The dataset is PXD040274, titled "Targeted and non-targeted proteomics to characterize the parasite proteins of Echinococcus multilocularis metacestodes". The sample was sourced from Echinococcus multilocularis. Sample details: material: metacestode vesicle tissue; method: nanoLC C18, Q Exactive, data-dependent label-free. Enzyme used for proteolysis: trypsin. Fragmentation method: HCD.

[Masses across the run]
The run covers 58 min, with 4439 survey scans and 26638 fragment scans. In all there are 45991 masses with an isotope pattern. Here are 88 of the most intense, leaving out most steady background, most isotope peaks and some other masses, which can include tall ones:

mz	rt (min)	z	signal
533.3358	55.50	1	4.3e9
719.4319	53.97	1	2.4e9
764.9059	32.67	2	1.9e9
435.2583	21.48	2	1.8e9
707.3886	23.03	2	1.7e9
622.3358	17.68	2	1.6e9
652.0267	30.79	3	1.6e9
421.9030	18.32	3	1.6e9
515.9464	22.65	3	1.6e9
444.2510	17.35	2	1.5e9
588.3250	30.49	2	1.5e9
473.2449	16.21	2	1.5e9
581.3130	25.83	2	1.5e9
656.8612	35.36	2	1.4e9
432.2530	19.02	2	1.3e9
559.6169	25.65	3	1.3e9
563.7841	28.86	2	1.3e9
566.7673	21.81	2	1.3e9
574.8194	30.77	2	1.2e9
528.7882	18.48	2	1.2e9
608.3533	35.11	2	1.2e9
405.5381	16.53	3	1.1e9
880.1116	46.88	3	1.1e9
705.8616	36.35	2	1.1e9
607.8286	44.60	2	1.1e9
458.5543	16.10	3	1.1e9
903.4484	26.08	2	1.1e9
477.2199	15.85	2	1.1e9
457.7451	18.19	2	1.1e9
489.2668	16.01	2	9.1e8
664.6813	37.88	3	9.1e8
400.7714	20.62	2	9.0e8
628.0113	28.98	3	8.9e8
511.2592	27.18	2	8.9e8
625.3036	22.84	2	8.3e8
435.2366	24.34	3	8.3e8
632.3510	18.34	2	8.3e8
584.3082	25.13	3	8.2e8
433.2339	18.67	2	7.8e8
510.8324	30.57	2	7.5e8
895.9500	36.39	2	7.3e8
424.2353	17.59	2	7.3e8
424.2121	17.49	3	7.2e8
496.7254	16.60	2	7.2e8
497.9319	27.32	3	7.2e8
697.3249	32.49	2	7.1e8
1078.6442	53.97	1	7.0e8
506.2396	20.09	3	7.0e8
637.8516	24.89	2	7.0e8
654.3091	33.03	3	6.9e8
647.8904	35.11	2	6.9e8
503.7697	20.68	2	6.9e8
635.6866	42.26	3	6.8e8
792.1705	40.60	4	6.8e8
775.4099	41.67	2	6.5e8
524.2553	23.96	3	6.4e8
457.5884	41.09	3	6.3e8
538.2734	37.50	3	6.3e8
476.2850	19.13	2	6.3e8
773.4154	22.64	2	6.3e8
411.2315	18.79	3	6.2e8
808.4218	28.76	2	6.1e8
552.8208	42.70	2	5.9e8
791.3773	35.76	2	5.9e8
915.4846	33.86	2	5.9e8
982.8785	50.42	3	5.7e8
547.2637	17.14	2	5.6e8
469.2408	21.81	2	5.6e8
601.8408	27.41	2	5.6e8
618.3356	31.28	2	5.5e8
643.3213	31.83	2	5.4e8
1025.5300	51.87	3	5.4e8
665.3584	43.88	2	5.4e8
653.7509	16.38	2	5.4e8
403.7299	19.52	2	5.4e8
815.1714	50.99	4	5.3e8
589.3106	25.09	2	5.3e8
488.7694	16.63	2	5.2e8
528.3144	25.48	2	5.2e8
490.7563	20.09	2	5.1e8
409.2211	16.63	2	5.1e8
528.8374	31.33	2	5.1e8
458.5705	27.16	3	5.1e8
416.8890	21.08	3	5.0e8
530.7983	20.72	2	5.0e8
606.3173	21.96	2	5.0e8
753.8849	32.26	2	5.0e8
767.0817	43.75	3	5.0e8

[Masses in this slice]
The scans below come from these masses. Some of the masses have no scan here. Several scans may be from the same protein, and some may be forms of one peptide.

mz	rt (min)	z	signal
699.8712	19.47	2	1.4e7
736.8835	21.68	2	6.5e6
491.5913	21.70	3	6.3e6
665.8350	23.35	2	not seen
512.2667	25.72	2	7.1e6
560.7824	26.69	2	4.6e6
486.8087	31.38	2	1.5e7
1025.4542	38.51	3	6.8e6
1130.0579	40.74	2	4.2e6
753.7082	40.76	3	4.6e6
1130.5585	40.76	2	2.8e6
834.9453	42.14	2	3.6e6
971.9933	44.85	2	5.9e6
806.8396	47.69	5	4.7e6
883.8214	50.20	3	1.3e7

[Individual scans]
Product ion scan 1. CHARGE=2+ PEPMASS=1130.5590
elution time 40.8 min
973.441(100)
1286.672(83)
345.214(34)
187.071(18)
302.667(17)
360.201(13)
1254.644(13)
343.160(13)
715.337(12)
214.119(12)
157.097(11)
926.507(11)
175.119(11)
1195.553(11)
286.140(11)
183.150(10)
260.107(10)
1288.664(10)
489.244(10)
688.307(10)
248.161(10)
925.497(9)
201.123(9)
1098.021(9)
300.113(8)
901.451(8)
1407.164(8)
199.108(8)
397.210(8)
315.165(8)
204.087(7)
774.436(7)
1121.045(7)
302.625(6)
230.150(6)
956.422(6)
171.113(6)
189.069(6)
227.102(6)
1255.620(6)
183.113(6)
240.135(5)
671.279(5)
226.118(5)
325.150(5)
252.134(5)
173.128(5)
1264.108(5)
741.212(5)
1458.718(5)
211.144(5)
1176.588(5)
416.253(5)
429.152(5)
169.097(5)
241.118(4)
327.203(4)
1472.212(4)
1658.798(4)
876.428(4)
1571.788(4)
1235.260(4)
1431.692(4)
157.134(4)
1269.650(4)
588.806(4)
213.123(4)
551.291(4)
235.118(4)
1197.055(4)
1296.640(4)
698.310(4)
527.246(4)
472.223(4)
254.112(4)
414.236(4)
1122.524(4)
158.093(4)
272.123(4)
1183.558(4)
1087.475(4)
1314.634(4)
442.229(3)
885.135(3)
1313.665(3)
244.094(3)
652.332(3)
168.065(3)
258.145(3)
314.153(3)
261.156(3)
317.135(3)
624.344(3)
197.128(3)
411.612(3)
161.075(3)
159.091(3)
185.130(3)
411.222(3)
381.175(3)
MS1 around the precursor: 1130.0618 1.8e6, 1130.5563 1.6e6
Fragment annotation: y_1-NH3+ at 158.093 | y_1+ at 175.119 | internal-IGD at 286.140 | b_2-NH3+ at 300.113 | b_2+ at 317.135 | y_4+ at 360.201 | b_3-NH3+ at 429.152 | y_5+ at 489.244 | b_5-NH3+ at 671.279 | b_5+ at 688.307 | y_7-NH3+ at 698.310 | y_7+ at 715.337 | b_8-NH3+ at 956.422 | b_8+ at 973.441 | precursor-H2O++ at 1121.045 | b_10+ at 1183.558 | y_12-NH3+ at 1269.650 | y_12+ at 1286.672 | b_12+ at 1431.692 | y_14+ at 1458.718 | y_15+ at 1571.788
Match: C[Carbamidomethyl]RELEIGDPLTFLPEEGAGR isolated at M+1
Estimated confidence: 99%
Source protein: NIF3-like protein 1 (EmuJ_001028000, A0A068YJW5)

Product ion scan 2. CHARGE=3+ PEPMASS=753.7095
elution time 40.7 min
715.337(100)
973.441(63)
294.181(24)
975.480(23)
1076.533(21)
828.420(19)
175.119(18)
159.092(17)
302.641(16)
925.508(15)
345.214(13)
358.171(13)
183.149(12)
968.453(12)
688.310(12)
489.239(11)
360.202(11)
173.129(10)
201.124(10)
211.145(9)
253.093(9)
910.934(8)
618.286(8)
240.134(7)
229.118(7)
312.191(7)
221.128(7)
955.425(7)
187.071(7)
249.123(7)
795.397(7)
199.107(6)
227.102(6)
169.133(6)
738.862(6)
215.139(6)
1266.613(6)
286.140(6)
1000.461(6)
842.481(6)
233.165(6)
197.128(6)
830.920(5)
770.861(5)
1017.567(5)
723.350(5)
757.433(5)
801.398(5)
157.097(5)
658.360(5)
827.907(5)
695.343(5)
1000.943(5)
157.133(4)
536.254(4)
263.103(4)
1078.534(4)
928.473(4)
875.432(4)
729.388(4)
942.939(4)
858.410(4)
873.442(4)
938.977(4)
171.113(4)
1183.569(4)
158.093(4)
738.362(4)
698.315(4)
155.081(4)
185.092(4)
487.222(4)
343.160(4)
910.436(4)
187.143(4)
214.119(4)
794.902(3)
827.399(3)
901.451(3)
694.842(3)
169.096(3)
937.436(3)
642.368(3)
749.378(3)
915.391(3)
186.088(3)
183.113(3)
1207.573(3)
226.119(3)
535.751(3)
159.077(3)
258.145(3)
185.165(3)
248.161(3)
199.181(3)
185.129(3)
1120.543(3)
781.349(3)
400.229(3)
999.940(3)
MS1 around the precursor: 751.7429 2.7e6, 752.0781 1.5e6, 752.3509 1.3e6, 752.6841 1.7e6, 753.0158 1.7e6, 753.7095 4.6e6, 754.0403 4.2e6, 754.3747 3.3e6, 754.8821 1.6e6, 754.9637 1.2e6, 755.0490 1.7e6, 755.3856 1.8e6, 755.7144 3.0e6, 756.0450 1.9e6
Fragment annotation: y_1-NH3+ at 158.093 | internal-EG-CO at 159.077 | internal-IG at 171.113 | y_1+ at 175.119 | internal-PL-CO at 183.149 | internal-GAG at 186.088 | internal-EG at 187.071 | internal-LT-CO at 187.143 | internal-LT-H2O at 197.128 | internal-PE-CO at 199.107 | internal-PL at 211.145 | internal-LT at 215.139 | internal-TF-CO at 221.128 | internal-PE at 227.102 | internal-TF at 249.123 | internal-IGD at 286.140 | internal-PLT-H2O at 294.181 | internal-PLT at 312.191 | y_7++ at 358.171 | y_4+ at 360.202 | b_8++ at 487.222 | y_5+ at 489.239 | b_9++ at 535.751 | y_6+ at 618.286 | b_5+ at 688.310 | y_7-NH3+ at 698.315 | y_7+ at 715.337 | b_6+ at 801.398 | y_8+ at 828.420 | b_7+ at 858.410 | b_8-H2O+ at 955.425 | b_8+ at 973.441 | y_9+ at 975.480 | y_10+ at 1076.533 | b_10+ at 1183.569 | b_11-H2O+ at 1266.613
Match: C[Carbamidomethyl]RELEIGDPLTFLPEEGAGR
Estimated confidence: 99%
Source protein: NIF3-like protein 1 (EmuJ_001028000, A0A068YJW5)

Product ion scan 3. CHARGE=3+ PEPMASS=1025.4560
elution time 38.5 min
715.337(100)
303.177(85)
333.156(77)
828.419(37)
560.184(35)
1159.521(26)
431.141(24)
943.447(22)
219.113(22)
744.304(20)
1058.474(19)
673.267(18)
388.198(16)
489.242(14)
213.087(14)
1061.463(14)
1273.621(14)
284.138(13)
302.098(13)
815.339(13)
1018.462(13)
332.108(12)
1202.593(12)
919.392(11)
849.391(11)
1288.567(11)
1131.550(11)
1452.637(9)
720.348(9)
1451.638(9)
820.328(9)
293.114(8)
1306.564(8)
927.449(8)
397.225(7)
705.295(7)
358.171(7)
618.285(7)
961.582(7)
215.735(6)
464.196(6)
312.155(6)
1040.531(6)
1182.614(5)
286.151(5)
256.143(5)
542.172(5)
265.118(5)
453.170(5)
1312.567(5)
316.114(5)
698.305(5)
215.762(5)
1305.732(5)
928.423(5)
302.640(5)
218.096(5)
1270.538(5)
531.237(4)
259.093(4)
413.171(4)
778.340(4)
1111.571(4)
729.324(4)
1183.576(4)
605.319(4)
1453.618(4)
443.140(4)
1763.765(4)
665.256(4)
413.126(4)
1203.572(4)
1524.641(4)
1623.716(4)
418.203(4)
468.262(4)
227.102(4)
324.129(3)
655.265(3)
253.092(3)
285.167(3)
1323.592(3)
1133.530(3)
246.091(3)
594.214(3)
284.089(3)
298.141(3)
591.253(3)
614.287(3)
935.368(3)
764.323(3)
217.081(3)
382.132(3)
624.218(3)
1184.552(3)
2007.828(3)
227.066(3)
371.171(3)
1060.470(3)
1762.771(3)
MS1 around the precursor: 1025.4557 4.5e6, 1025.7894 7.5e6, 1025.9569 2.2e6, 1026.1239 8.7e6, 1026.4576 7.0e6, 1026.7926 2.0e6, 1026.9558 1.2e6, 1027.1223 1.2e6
Fragment annotation: internal-PD at 213.087 | internal-TD at 217.081 | internal-NM-CO at 218.096 | b_2+ at 219.113 | internal-EP at 227.102 | internal-NM at 246.091 | internal-HD at 253.092 | internal-PW-CO at 256.143 | internal-YE-CO at 265.118 | internal-PW at 284.138 | y_2-H2O+ at 285.167 | y_2-NH3+ at 286.151 | internal-YE at 293.114 | internal-PEA at 298.141 | y_2+ at 303.177 | internal-PDV at 312.155 | internal-EAD at 316.114 | internal-AHD at 324.129 | internal-TDD at 332.108 | b_3+ at 333.156 | y_6++ at 358.171 | internal-HDE at 382.132 | internal-PWI at 397.225 | y_3+ at 418.203 | internal-AHDE at 453.170 | b_4+ at 464.196 | internal-PWIA at 468.262 | y_4+ at 489.242 | internal-PWIAH at 605.319 | y_5+ at 618.285 | y_6-NH3+ at 698.305 | y_6+ at 715.337 | internal-PWIAHD at 720.348 | b_6-H2O+ at 729.324 | y_7+ at 828.419 | y_8+ at 943.447 | y_9+ at 1058.474 | y_10+ at 1159.521 | y_11-H2O+ at 1270.538 | y_11+ at 1288.567 | b_11+ at 1312.567 | y_12+ at 1451.638 | y_12+ isotope at 1452.637 | b_13+ at 1524.641 | b_14+ at 1623.716 | y_15+ at 1762.771 | y_15+ isotope at 1763.765
Match: FANMPWIAHDEPDVYETDDLPEADQR
Estimated confidence: 99%
Source protein: Dynactin subunit (EmuJ_000871600, A0A068YCT6)

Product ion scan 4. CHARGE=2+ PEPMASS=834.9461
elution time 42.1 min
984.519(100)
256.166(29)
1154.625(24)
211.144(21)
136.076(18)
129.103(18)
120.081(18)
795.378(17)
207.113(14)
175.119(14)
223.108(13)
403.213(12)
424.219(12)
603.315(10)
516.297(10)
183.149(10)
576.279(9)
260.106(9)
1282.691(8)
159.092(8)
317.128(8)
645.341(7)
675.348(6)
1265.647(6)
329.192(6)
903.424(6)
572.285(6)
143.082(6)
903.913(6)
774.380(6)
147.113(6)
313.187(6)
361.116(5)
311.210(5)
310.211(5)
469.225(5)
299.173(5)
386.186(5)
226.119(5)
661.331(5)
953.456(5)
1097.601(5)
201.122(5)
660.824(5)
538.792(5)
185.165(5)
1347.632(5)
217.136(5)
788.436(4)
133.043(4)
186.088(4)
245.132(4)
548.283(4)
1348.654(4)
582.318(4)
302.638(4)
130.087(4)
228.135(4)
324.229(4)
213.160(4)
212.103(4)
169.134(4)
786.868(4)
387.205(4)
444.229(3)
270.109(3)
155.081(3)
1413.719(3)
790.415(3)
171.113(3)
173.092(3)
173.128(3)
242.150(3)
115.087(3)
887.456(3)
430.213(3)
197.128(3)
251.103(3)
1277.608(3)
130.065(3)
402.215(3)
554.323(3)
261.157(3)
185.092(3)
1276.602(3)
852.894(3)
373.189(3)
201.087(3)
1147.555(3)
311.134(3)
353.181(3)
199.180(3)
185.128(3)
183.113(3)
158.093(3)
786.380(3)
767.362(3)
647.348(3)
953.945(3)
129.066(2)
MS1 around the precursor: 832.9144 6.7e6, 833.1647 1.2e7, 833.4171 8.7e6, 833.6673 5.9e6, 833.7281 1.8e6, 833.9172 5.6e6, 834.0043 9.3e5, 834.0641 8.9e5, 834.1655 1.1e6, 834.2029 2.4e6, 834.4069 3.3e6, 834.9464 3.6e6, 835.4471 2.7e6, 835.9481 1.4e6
Fragment annotation: a_2+ at 115.087 | b_2+ at 143.082 | y_1-NH3+ at 158.093 | y_1+ at 175.119 | b_3+ at 256.166 | internal-QGI at 299.173 | internal-MQG at 317.128 | internal-IPL at 324.229 | internal-LMQ at 373.189 | y_3-NH3+ at 386.186 | b_4+ at 387.205 | y_3+ at 403.213 | internal-LMQG at 430.213 | internal-ALMQ at 444.229 | y_4+ at 516.297 | b_6+ at 572.285 | y_5+ at 645.341 | y_6+ at 774.380 | y_14-H2O++ at 790.415 | y_7+ at 887.456 | y_8+ at 984.519 | y_9+ at 1097.601 | y_10+ at 1154.625 | y_11-NH3+ at 1265.647 | y_11+ at 1282.691 | y_12+ at 1413.719
Match: AALMQGIPLEELPMR
Estimated confidence: 99%
Source protein: Small ribosomal subunit protein mS40 (EmuJ_000546300, A0A068Y7I0)

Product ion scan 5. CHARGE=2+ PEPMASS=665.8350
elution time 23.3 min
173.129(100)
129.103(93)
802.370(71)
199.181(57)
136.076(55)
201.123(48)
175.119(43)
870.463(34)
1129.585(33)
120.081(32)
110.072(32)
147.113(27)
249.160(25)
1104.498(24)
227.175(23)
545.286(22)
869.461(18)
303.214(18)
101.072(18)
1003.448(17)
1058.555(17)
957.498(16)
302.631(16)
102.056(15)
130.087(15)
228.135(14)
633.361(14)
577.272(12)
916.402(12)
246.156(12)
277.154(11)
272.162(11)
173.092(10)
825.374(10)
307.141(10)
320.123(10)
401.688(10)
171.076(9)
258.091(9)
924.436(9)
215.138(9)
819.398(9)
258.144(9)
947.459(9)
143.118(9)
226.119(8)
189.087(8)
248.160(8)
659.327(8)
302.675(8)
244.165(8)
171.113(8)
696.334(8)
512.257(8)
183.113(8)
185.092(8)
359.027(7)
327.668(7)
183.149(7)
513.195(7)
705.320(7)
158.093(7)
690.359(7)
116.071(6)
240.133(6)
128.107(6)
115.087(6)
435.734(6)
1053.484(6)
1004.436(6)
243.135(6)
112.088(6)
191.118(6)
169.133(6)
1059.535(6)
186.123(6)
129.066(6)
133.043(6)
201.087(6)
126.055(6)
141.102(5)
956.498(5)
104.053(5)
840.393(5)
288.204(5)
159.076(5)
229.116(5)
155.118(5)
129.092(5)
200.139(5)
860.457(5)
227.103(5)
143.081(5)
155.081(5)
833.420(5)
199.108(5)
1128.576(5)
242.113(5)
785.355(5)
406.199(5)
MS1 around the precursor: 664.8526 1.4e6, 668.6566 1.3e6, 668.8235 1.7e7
Fragment annotation: imm. R-NH3 at 112.088 | imm. C(cam) at 133.043 | y_1-NH3+ at 158.093 | y_1+ at 175.119 | a_2+ at 199.181 | b_2+ at 227.175 | y_6++ at 401.688 | y_4+ at 545.286 | y_5+ at 705.320 | y_6-NH3+ at 785.355 | y_6+ at 802.370 | y_7+ at 916.402 | y_8+ at 1003.448 | y_9+ at 1104.498
Match: LITSNPC[Carbamidomethyl]PIC[Carbamidomethyl]R
Estimated confidence: 99%
Source protein: Small ribosomal subunit protein mS40 (EmuJ_000546300, A0A068Y7I0)
Another precursor seems to contribute: TVATSPLFHEAR, charge 2, m/z 664.85; its peaks: b_2+ at 201.123 | y_2+ at 246.156 | b_3+ at 272.162 | y_4+ at 512.257 | y_5+ at 659.327 | y_7+ at 869.461 | y_8+ at 956.498 | y_10+ at 1128.576

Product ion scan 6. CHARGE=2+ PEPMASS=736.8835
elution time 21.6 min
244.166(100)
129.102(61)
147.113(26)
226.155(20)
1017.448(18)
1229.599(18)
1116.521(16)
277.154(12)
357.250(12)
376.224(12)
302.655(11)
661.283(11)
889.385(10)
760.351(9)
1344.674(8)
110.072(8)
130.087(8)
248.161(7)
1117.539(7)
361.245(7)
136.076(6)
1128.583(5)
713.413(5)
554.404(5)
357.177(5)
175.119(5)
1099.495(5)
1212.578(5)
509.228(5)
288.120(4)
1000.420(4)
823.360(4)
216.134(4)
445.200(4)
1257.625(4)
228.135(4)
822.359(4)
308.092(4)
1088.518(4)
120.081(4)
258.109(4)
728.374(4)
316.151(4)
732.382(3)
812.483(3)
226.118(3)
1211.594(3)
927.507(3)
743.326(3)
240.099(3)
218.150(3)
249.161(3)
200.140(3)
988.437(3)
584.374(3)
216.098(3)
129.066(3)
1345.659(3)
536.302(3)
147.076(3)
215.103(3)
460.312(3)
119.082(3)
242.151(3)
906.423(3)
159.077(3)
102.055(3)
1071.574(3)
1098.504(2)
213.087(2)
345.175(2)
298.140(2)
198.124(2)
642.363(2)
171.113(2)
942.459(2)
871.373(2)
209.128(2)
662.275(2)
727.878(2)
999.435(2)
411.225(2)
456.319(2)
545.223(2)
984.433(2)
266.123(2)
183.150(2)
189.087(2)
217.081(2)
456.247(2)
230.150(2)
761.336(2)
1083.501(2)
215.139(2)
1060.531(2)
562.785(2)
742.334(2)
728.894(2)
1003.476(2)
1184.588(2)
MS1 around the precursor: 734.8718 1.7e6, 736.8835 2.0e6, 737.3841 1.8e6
Fragment annotation: imm. E at 102.055 | y_1-H2O+ at 129.102 | y_1-NH3+ at 130.087 | y_1+ at 147.113 | internal-SE-CO at 189.087 | b_2-H2O+ at 198.124 | internal-QV-CO at 200.140 | internal-DV at 215.103 | b_2+ at 216.134 | internal-SE at 217.081 | y_2-H2O+ at 226.155 | internal-QV at 228.135 | internal-EQ-H2O at 240.099 | y_2+ at 244.166 | internal-EQ at 258.109 | b_3+ at 345.175 | internal-VEQ at 357.177 | y_3+ at 357.250 | b_8++ at 445.200 | internal-VEQV at 456.247 | y_4+ at 456.319 | b_9++ at 509.228 | y_5+ at 584.374 | b_6+ at 661.283 | y_6+ at 713.413 | precursor-H2O++ at 727.878 | precursor-NH3++ at 728.374 | b_7-H2O+ at 742.334 | b_7-NH3+ at 743.326 | b_7+ at 760.351 | y_7+ at 812.483 | b_8-H2O+ at 871.373 | b_8+ at 889.385 | y_8+ at 927.507 | b_9-H2O+ at 999.435 | b_9-NH3+ at 1000.420 | b_9+ at 1017.448 | a_10+ at 1088.518 | b_10-H2O+ at 1098.504 | b_10-NH3+ at 1099.495 | b_10+ at 1116.521 | y_10+ at 1128.583 | b_11-H2O+ at 1211.594 | b_11-NH3+ at 1212.578 | b_11+ at 1229.599 | y_11+ at 1257.625 | y_12+ at 1344.674
Match: KSESNDVEQVLPK
Estimated confidence: 99%
Source protein: Dynactin subunit (EmuJ_000871600, A0A068YCT6)

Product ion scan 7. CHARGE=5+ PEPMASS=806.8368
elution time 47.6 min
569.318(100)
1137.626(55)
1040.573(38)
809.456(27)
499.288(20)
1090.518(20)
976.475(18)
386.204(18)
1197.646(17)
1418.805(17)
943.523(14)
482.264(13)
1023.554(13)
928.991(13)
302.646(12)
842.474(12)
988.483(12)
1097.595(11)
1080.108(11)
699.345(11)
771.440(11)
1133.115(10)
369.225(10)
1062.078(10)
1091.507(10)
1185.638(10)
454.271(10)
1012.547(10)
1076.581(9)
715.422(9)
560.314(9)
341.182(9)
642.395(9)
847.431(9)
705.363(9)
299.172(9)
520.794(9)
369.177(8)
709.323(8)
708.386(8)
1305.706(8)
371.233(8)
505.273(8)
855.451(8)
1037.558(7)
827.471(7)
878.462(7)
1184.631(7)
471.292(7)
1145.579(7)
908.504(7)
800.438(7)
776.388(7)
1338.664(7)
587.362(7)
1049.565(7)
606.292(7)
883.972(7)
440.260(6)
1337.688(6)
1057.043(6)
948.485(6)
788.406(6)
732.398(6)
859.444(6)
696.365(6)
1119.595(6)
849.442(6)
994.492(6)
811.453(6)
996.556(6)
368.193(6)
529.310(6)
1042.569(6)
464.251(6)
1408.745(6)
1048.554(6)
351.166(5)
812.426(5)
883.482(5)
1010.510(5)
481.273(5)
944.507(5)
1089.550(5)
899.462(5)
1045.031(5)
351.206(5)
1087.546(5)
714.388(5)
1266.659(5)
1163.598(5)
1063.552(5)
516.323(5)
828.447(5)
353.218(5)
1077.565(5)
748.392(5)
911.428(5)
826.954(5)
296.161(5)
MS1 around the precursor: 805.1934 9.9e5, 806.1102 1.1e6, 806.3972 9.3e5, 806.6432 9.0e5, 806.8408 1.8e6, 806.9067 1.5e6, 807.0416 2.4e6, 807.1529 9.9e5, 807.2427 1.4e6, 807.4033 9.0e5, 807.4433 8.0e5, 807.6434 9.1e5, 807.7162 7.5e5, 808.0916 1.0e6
Fragment annotation: internal-PPT at 296.161 | internal-LAN at 299.172 | b_4-H2O+ at 368.193 | b_4-NH3+ at 369.177 | b_4+ at 386.204 | a_5+ at 471.292 | b_5-H2O+ at 481.273 | b_5-NH3+ at 482.264 | b_5+ at 499.288 | y_9++ at 520.794 | y_4+ at 529.310 | y_10-H2O++ at 560.314 | y_10++ at 569.318 | internal-PHIEE at 606.292 | y_5+ at 642.395 | y_13-NH3++ at 696.365 | y_6+ at 771.440 | y_23+++ at 828.447 | y_7+ at 842.474 | y_8+ at 943.523 | y_9-NH3+ at 1023.554 | b_11-H2O+ at 1037.558 | y_9+ at 1040.573 | y_19++ at 1057.043 | b_31+++ at 1063.552 | b_21++ at 1076.581 | y_10+ at 1137.626 | b_23++ at 1197.646 | y_11+ at 1266.659 | y_13+ at 1408.745 | b_14+ at 1418.805
Match: SLANLPASITSLLHQ[Deamidated]SAVIPHIEEVAAEPPTAEIERPK
Estimated confidence: 50%
Other candidates: SLANLPASITSLLHQSAVIPHIEEVAAEPPTAEIERPK isolated at M+1 - 25%; another sequence or form - 25%
The extra dalton could be deamidation or an isotope peak.
Source protein: Small ribosomal subunit protein mS40 (EmuJ_000546300, A0A068Y7I0), if the peptide is right

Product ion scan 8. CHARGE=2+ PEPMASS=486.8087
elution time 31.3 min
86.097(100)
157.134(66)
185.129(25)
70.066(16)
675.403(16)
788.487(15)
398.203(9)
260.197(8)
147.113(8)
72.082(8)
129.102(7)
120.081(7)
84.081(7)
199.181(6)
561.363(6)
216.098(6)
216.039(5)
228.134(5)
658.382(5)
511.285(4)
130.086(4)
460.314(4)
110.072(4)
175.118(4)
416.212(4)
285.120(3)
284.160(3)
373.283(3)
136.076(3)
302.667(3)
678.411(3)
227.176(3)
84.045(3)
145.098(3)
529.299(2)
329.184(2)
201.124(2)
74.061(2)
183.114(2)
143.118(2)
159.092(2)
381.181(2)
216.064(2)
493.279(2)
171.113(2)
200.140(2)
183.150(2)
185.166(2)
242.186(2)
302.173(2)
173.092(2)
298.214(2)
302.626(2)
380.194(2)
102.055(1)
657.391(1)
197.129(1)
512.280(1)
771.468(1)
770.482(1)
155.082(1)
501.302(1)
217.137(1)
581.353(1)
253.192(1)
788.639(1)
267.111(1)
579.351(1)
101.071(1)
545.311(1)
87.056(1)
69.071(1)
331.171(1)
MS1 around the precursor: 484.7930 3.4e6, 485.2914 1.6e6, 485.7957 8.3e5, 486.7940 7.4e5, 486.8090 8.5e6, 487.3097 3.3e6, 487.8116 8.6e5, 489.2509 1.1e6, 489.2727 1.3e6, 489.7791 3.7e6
Fragment annotation: imm. T at 74.061 | imm. K-NH3 at 84.081 | imm. L/I at 86.097 | imm. N at 87.056 | y_1-H2O+ at 129.102 | y_1-NH3+ at 130.086 | y_1+ at 147.113 | a_2+ at 157.134 | internal-SI-H2O at 183.114 | b_2+ at 185.129 | internal-LL-CO at 199.181 | internal-LN-CO at 200.140 | internal-SI at 201.124 | internal-NT at 216.098 | internal-LL at 227.176 | internal-LN at 228.134 | y_2-H2O+ at 242.186 | y_2+ at 260.197 | internal-TSI-H2O at 284.160 | b_3+ at 298.214 | internal-TSI at 302.173 | internal-LNT at 329.184 | y_3+ at 373.283 | internal-LNTS at 416.212 | y_4+ at 460.314 | y_5+ at 561.363 | y_6-H2O+ at 657.391 | y_6-NH3+ at 658.382 | y_6+ at 675.403 | y_7-H2O+ at 770.482 | y_7-NH3+ at 771.468 | y_7+ at 788.487
Match: ALLNTSILK
Estimated confidence: 99%
Source protein: NIF3-like protein 1 (EmuJ_001028000, A0A068YJW5)

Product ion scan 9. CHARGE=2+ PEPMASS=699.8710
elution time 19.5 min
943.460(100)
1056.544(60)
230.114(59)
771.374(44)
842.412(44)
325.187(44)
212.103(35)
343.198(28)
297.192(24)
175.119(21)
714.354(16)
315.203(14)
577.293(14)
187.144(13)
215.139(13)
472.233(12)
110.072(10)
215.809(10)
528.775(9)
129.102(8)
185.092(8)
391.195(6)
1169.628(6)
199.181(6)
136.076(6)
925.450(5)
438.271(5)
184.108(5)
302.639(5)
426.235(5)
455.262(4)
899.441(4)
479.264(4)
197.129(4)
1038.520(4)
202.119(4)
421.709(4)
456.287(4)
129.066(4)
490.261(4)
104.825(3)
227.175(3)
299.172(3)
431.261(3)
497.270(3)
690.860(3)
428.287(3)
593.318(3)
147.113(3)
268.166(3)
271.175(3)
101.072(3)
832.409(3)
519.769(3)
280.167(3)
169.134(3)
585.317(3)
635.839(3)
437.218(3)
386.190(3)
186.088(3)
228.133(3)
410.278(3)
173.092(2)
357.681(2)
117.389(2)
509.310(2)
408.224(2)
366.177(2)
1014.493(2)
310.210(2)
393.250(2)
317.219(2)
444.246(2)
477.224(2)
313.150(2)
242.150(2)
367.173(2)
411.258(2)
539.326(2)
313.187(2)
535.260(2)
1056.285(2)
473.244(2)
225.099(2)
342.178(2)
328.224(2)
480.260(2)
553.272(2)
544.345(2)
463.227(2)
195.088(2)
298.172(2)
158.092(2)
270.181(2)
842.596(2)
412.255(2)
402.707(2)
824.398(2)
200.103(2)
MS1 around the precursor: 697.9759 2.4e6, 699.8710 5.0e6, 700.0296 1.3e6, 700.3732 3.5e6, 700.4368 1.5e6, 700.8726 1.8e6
Fragment annotation: a_2+ at 101.072 | imm. H at 110.072 | b_2+ at 129.066 | y_1-NH3+ at 158.092 | internal-AT at 173.092 | y_1+ at 175.119 | internal-TI-CO at 187.144 | internal-GH at 195.088 | internal-TI-H2O at 197.129 | internal-II-CO at 199.181 | a_3+ at 202.119 | b_3-H2O+ at 212.103 | internal-TI at 215.139 | internal-HS at 225.099 | internal-II at 227.175 | b_3+ at 230.114 | internal-TII-H2O at 310.210 | a_4+ at 315.203 | b_4-H2O+ at 325.187 | internal-TII at 328.224 | b_4+ at 343.198 | internal-TAGH at 367.173 | y_7++ at 386.190 | y_3+ at 391.195 | y_8++ at 421.709 | a_5+ at 428.287 | b_5-H2O+ at 438.271 | b_5+ at 456.287 | y_9-H2O++ at 463.227 | y_9++ at 472.233 | y_4+ at 490.261 | y_10-H2O++ at 519.769 | y_10++ at 528.775 | y_5+ at 577.293 | y_11++ at 585.317 | y_12++ at 635.839 | precursor-H2O++ at 690.860 | y_6+ at 714.354 | y_7+ at 771.374 | y_8-H2O+ at 824.398 | y_8+ at 842.412 | y_9-H2O+ at 925.450 | y_9+ at 943.460 | y_10+ at 1056.544 | y_11+ at 1169.628
Match: GATIITAGHSVSER
Estimated confidence: 99%
Source protein: NIF3-like protein 1 (EmuJ_001028000, A0A068YJW5)

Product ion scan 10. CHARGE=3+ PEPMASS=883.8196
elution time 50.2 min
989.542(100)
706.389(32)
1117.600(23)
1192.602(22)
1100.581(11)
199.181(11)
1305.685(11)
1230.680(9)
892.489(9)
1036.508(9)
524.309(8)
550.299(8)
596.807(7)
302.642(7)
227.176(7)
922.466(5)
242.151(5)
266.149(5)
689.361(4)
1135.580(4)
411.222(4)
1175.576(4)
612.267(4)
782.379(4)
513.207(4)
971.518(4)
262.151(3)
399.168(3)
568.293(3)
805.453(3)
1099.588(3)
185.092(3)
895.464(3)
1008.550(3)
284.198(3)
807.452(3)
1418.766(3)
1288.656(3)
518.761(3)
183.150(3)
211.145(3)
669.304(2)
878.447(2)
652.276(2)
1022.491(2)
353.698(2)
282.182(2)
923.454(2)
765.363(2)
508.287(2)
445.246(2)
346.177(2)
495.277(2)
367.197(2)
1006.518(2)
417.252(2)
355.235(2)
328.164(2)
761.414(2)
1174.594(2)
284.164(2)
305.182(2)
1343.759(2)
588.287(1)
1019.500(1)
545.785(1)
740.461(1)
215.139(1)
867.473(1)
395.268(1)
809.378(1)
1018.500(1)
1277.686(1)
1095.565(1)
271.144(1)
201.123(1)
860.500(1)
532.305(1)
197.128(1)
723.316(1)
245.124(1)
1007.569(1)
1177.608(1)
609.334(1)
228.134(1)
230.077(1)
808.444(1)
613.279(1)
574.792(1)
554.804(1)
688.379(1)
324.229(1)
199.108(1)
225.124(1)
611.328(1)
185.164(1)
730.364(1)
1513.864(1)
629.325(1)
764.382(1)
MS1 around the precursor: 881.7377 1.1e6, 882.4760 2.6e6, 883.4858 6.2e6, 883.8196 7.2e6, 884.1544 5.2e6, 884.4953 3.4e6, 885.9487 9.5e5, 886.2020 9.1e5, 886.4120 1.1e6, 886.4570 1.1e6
Fragment annotation: a_2+ at 183.150 | internal-PS at 185.092 | internal-VP at 197.128 | internal-PT at 199.108 | internal-LL-CO at 199.181 | b_2+ at 211.145 | internal-LL at 227.176 | internal-DN at 230.077 | internal-IQ at 242.151 | y_2-NH3+ at 245.124 | y_2+ at 262.151 | internal-PLA at 282.182 | internal-GLL at 284.198 | b_3+ at 324.229 | internal-PTF-H2O at 328.164 | internal-PTF at 346.177 | y_6++ at 353.698 | internal-LIQ at 355.235 | b_4+ at 395.268 | internal-PWD at 399.168 | internal-PLAE at 411.222 | internal-VPTF at 445.246 | y_9++ at 495.277 | y_4+ at 508.287 | internal-PWDN at 513.207 | b_5+ at 524.309 | y_10-H2O++ at 550.299 | y_5+ at 609.334 | internal-PSVPTF at 629.325 | internal-PWDNVG at 669.304 | y_6-H2O+ at 688.379 | y_6-NH3+ at 689.361 | y_6+ at 706.389 | y_7+ at 805.453 | b_7+ at 807.452 | y_8+ at 892.489 | b_8+ at 922.466 | y_9-H2O+ at 971.518 | y_9+ at 989.542 | b_9-H2O+ at 1018.500 | b_9-H2O+ isotope at 1019.500 | b_9+ at 1036.508 | y_10-H2O+ at 1099.588 | y_10-NH3+ at 1100.581 | y_10+ at 1117.600 | b_10+ at 1135.580 | b_11-H2O+ at 1174.594 | b_11-NH3+ at 1175.576 | b_11+ at 1192.602 | y_11+ at 1230.680 | a_12+ at 1277.686 | b_12-NH3+ at 1288.656 | b_12+ at 1305.685 | y_12+ at 1343.759 | b_13+ at 1418.766 | y_14+ at 1513.864
Match: LPLAEPWDNVGLLIQPSVPTFVSR isolated at M+1
Estimated confidence: 98%
Source protein: NIF3-like protein 1 (EmuJ_001028000, A0A068YJW5)

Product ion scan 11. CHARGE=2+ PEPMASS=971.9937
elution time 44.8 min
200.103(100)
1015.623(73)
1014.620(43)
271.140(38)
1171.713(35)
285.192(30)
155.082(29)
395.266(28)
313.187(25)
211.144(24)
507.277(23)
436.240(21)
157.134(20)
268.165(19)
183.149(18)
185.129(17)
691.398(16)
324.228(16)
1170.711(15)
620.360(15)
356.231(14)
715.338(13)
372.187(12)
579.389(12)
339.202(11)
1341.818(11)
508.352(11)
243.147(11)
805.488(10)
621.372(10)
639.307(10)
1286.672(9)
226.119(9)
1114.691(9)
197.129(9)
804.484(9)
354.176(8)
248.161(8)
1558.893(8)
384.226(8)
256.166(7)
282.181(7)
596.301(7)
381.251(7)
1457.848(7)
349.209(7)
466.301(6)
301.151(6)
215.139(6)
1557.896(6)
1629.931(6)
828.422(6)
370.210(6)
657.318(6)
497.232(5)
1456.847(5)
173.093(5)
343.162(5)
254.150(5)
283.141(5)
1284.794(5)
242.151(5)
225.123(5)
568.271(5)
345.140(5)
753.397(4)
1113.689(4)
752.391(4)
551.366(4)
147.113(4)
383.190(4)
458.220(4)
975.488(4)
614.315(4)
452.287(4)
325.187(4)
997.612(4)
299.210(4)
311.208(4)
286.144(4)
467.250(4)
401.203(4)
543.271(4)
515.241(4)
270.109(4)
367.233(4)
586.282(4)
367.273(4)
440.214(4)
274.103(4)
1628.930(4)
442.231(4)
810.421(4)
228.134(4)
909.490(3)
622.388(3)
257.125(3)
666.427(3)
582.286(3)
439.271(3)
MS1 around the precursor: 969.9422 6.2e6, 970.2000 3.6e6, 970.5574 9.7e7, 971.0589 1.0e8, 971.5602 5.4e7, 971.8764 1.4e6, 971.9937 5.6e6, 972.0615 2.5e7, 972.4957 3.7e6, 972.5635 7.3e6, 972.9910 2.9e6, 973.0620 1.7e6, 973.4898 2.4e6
Against scan 2, this peptide measures about 316.13 Da lighter. Shared peaks include that scan's y_7+, y_8+ and y_9+. Shifted by that mass: that scan's b_8+ to 657.318 (b_6+ here).
Fragment annotation: a_2+ at 215.139 | b_2-H2O+ at 225.123 | b_4-H2O+ at 467.250 | b_6-H2O+ at 639.307 | b_6+ at 657.318 | y_7+ at 715.338 | y_8-H2O+ at 810.421 | y_8+ at 828.422 | y_9+ at 975.488 | y_12+ at 1286.672
Match: ELEIGDPLTFLPEEGAGR
Estimated confidence: 60%
Other candidates: another sequence or form - 40%
Source protein: NIF3-like protein 1 (EmuJ_001028000, A0A068YJW5), if the peptide is right
Another precursor seems to contribute: GAAIATDGLGVPIIALASTTK, charge 2, m/z 970.56; its peaks: y_1+ at 147.113 | b_3+ at 200.103 | y_2+ at 248.161 | b_4+ at 313.187 | y_3+ at 349.209 | b_5+ at 384.226 | y_4+ at 436.240 | y_5+ at 507.277 | y_6+ at 620.360 | y_7+ at 691.398 | y_8+ at 804.484 | y_10+ at 1014.620 | y_11+ at 1113.689 | y_12+ at 1170.711

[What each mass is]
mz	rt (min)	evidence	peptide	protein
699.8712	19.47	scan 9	GATIITAGHSVSER	NIF3-like protein 1 (A0A068YJW5)
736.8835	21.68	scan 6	KSESNDVEQVLPK	Dynactin subunit (A0A068YCT6)
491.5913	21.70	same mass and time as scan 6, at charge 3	KSESNDVEQVLPK	Dynactin subunit (A0A068YCT6)
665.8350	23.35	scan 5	LITSNPC[Carbamidomethyl]PIC[Carbamidomethyl]R	Small ribosomal subunit protein mS40 (A0A068Y7I0)
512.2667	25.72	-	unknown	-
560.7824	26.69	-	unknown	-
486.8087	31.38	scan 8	ALLNTSILK	NIF3-like protein 1 (A0A068YJW5)
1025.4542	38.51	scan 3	FANMPWIAHDEPDVYETDDLPEADQR	Dynactin subunit (A0A068YCT6)
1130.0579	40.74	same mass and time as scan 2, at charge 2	C[Carbamidomethyl]RELEIGDPLTFLPEEGAGR	NIF3-like protein 1 (A0A068YJW5)
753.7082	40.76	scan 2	C[Carbamidomethyl]RELEIGDPLTFLPEEGAGR	NIF3-like protein 1 (A0A068YJW5)
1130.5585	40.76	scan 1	C[Carbamidomethyl]RELEIGDPLTFLPEEGAGR isolated at M+1	NIF3-like protein 1 (A0A068YJW5)
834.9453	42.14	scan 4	AALMQGIPLEELPMR	Small ribosomal subunit protein mS40 (A0A068Y7I0)
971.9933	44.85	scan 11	ELEIGDPLTFLPEEGAGR (uncertain)	NIF3-like protein 1 (A0A068YJW5), if the peptide is right
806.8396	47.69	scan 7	SLANLPASITSLLHQ[Deamidated]SAVIPHIEEVAAEPPTAEIERPK (uncertain)	Small ribosomal subunit protein mS40 (A0A068Y7I0), if the peptide is right
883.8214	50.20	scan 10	LPLAEPWDNVGLLIQPSVPTFVSR isolated at M+1	NIF3-like protein 1 (A0A068YJW5)

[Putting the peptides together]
- Scans 1, 2, 8, 9 and 10: 4 peptides of NIF3-like protein 1 (EmuJ_001028000, A0A068YJW5). These scans cover residues 16-39, 178-197, 216-224 and 280-293 of its 352 residues. Scan 11 may belong here too.
- Scans 3 and 6: 2 peptides of Dynactin subunit (EmuJ_000871600, A0A068YCT6). These scans cover residues 7-45 of its 395 residues.
- Scans 4 and 5: 2 peptides of Small ribosomal subunit protein mS40 (EmuJ_000546300, A0A068Y7I0). These scans cover residues 46-60 and 121-131 of its 304 residues. Scan 7 may belong here too.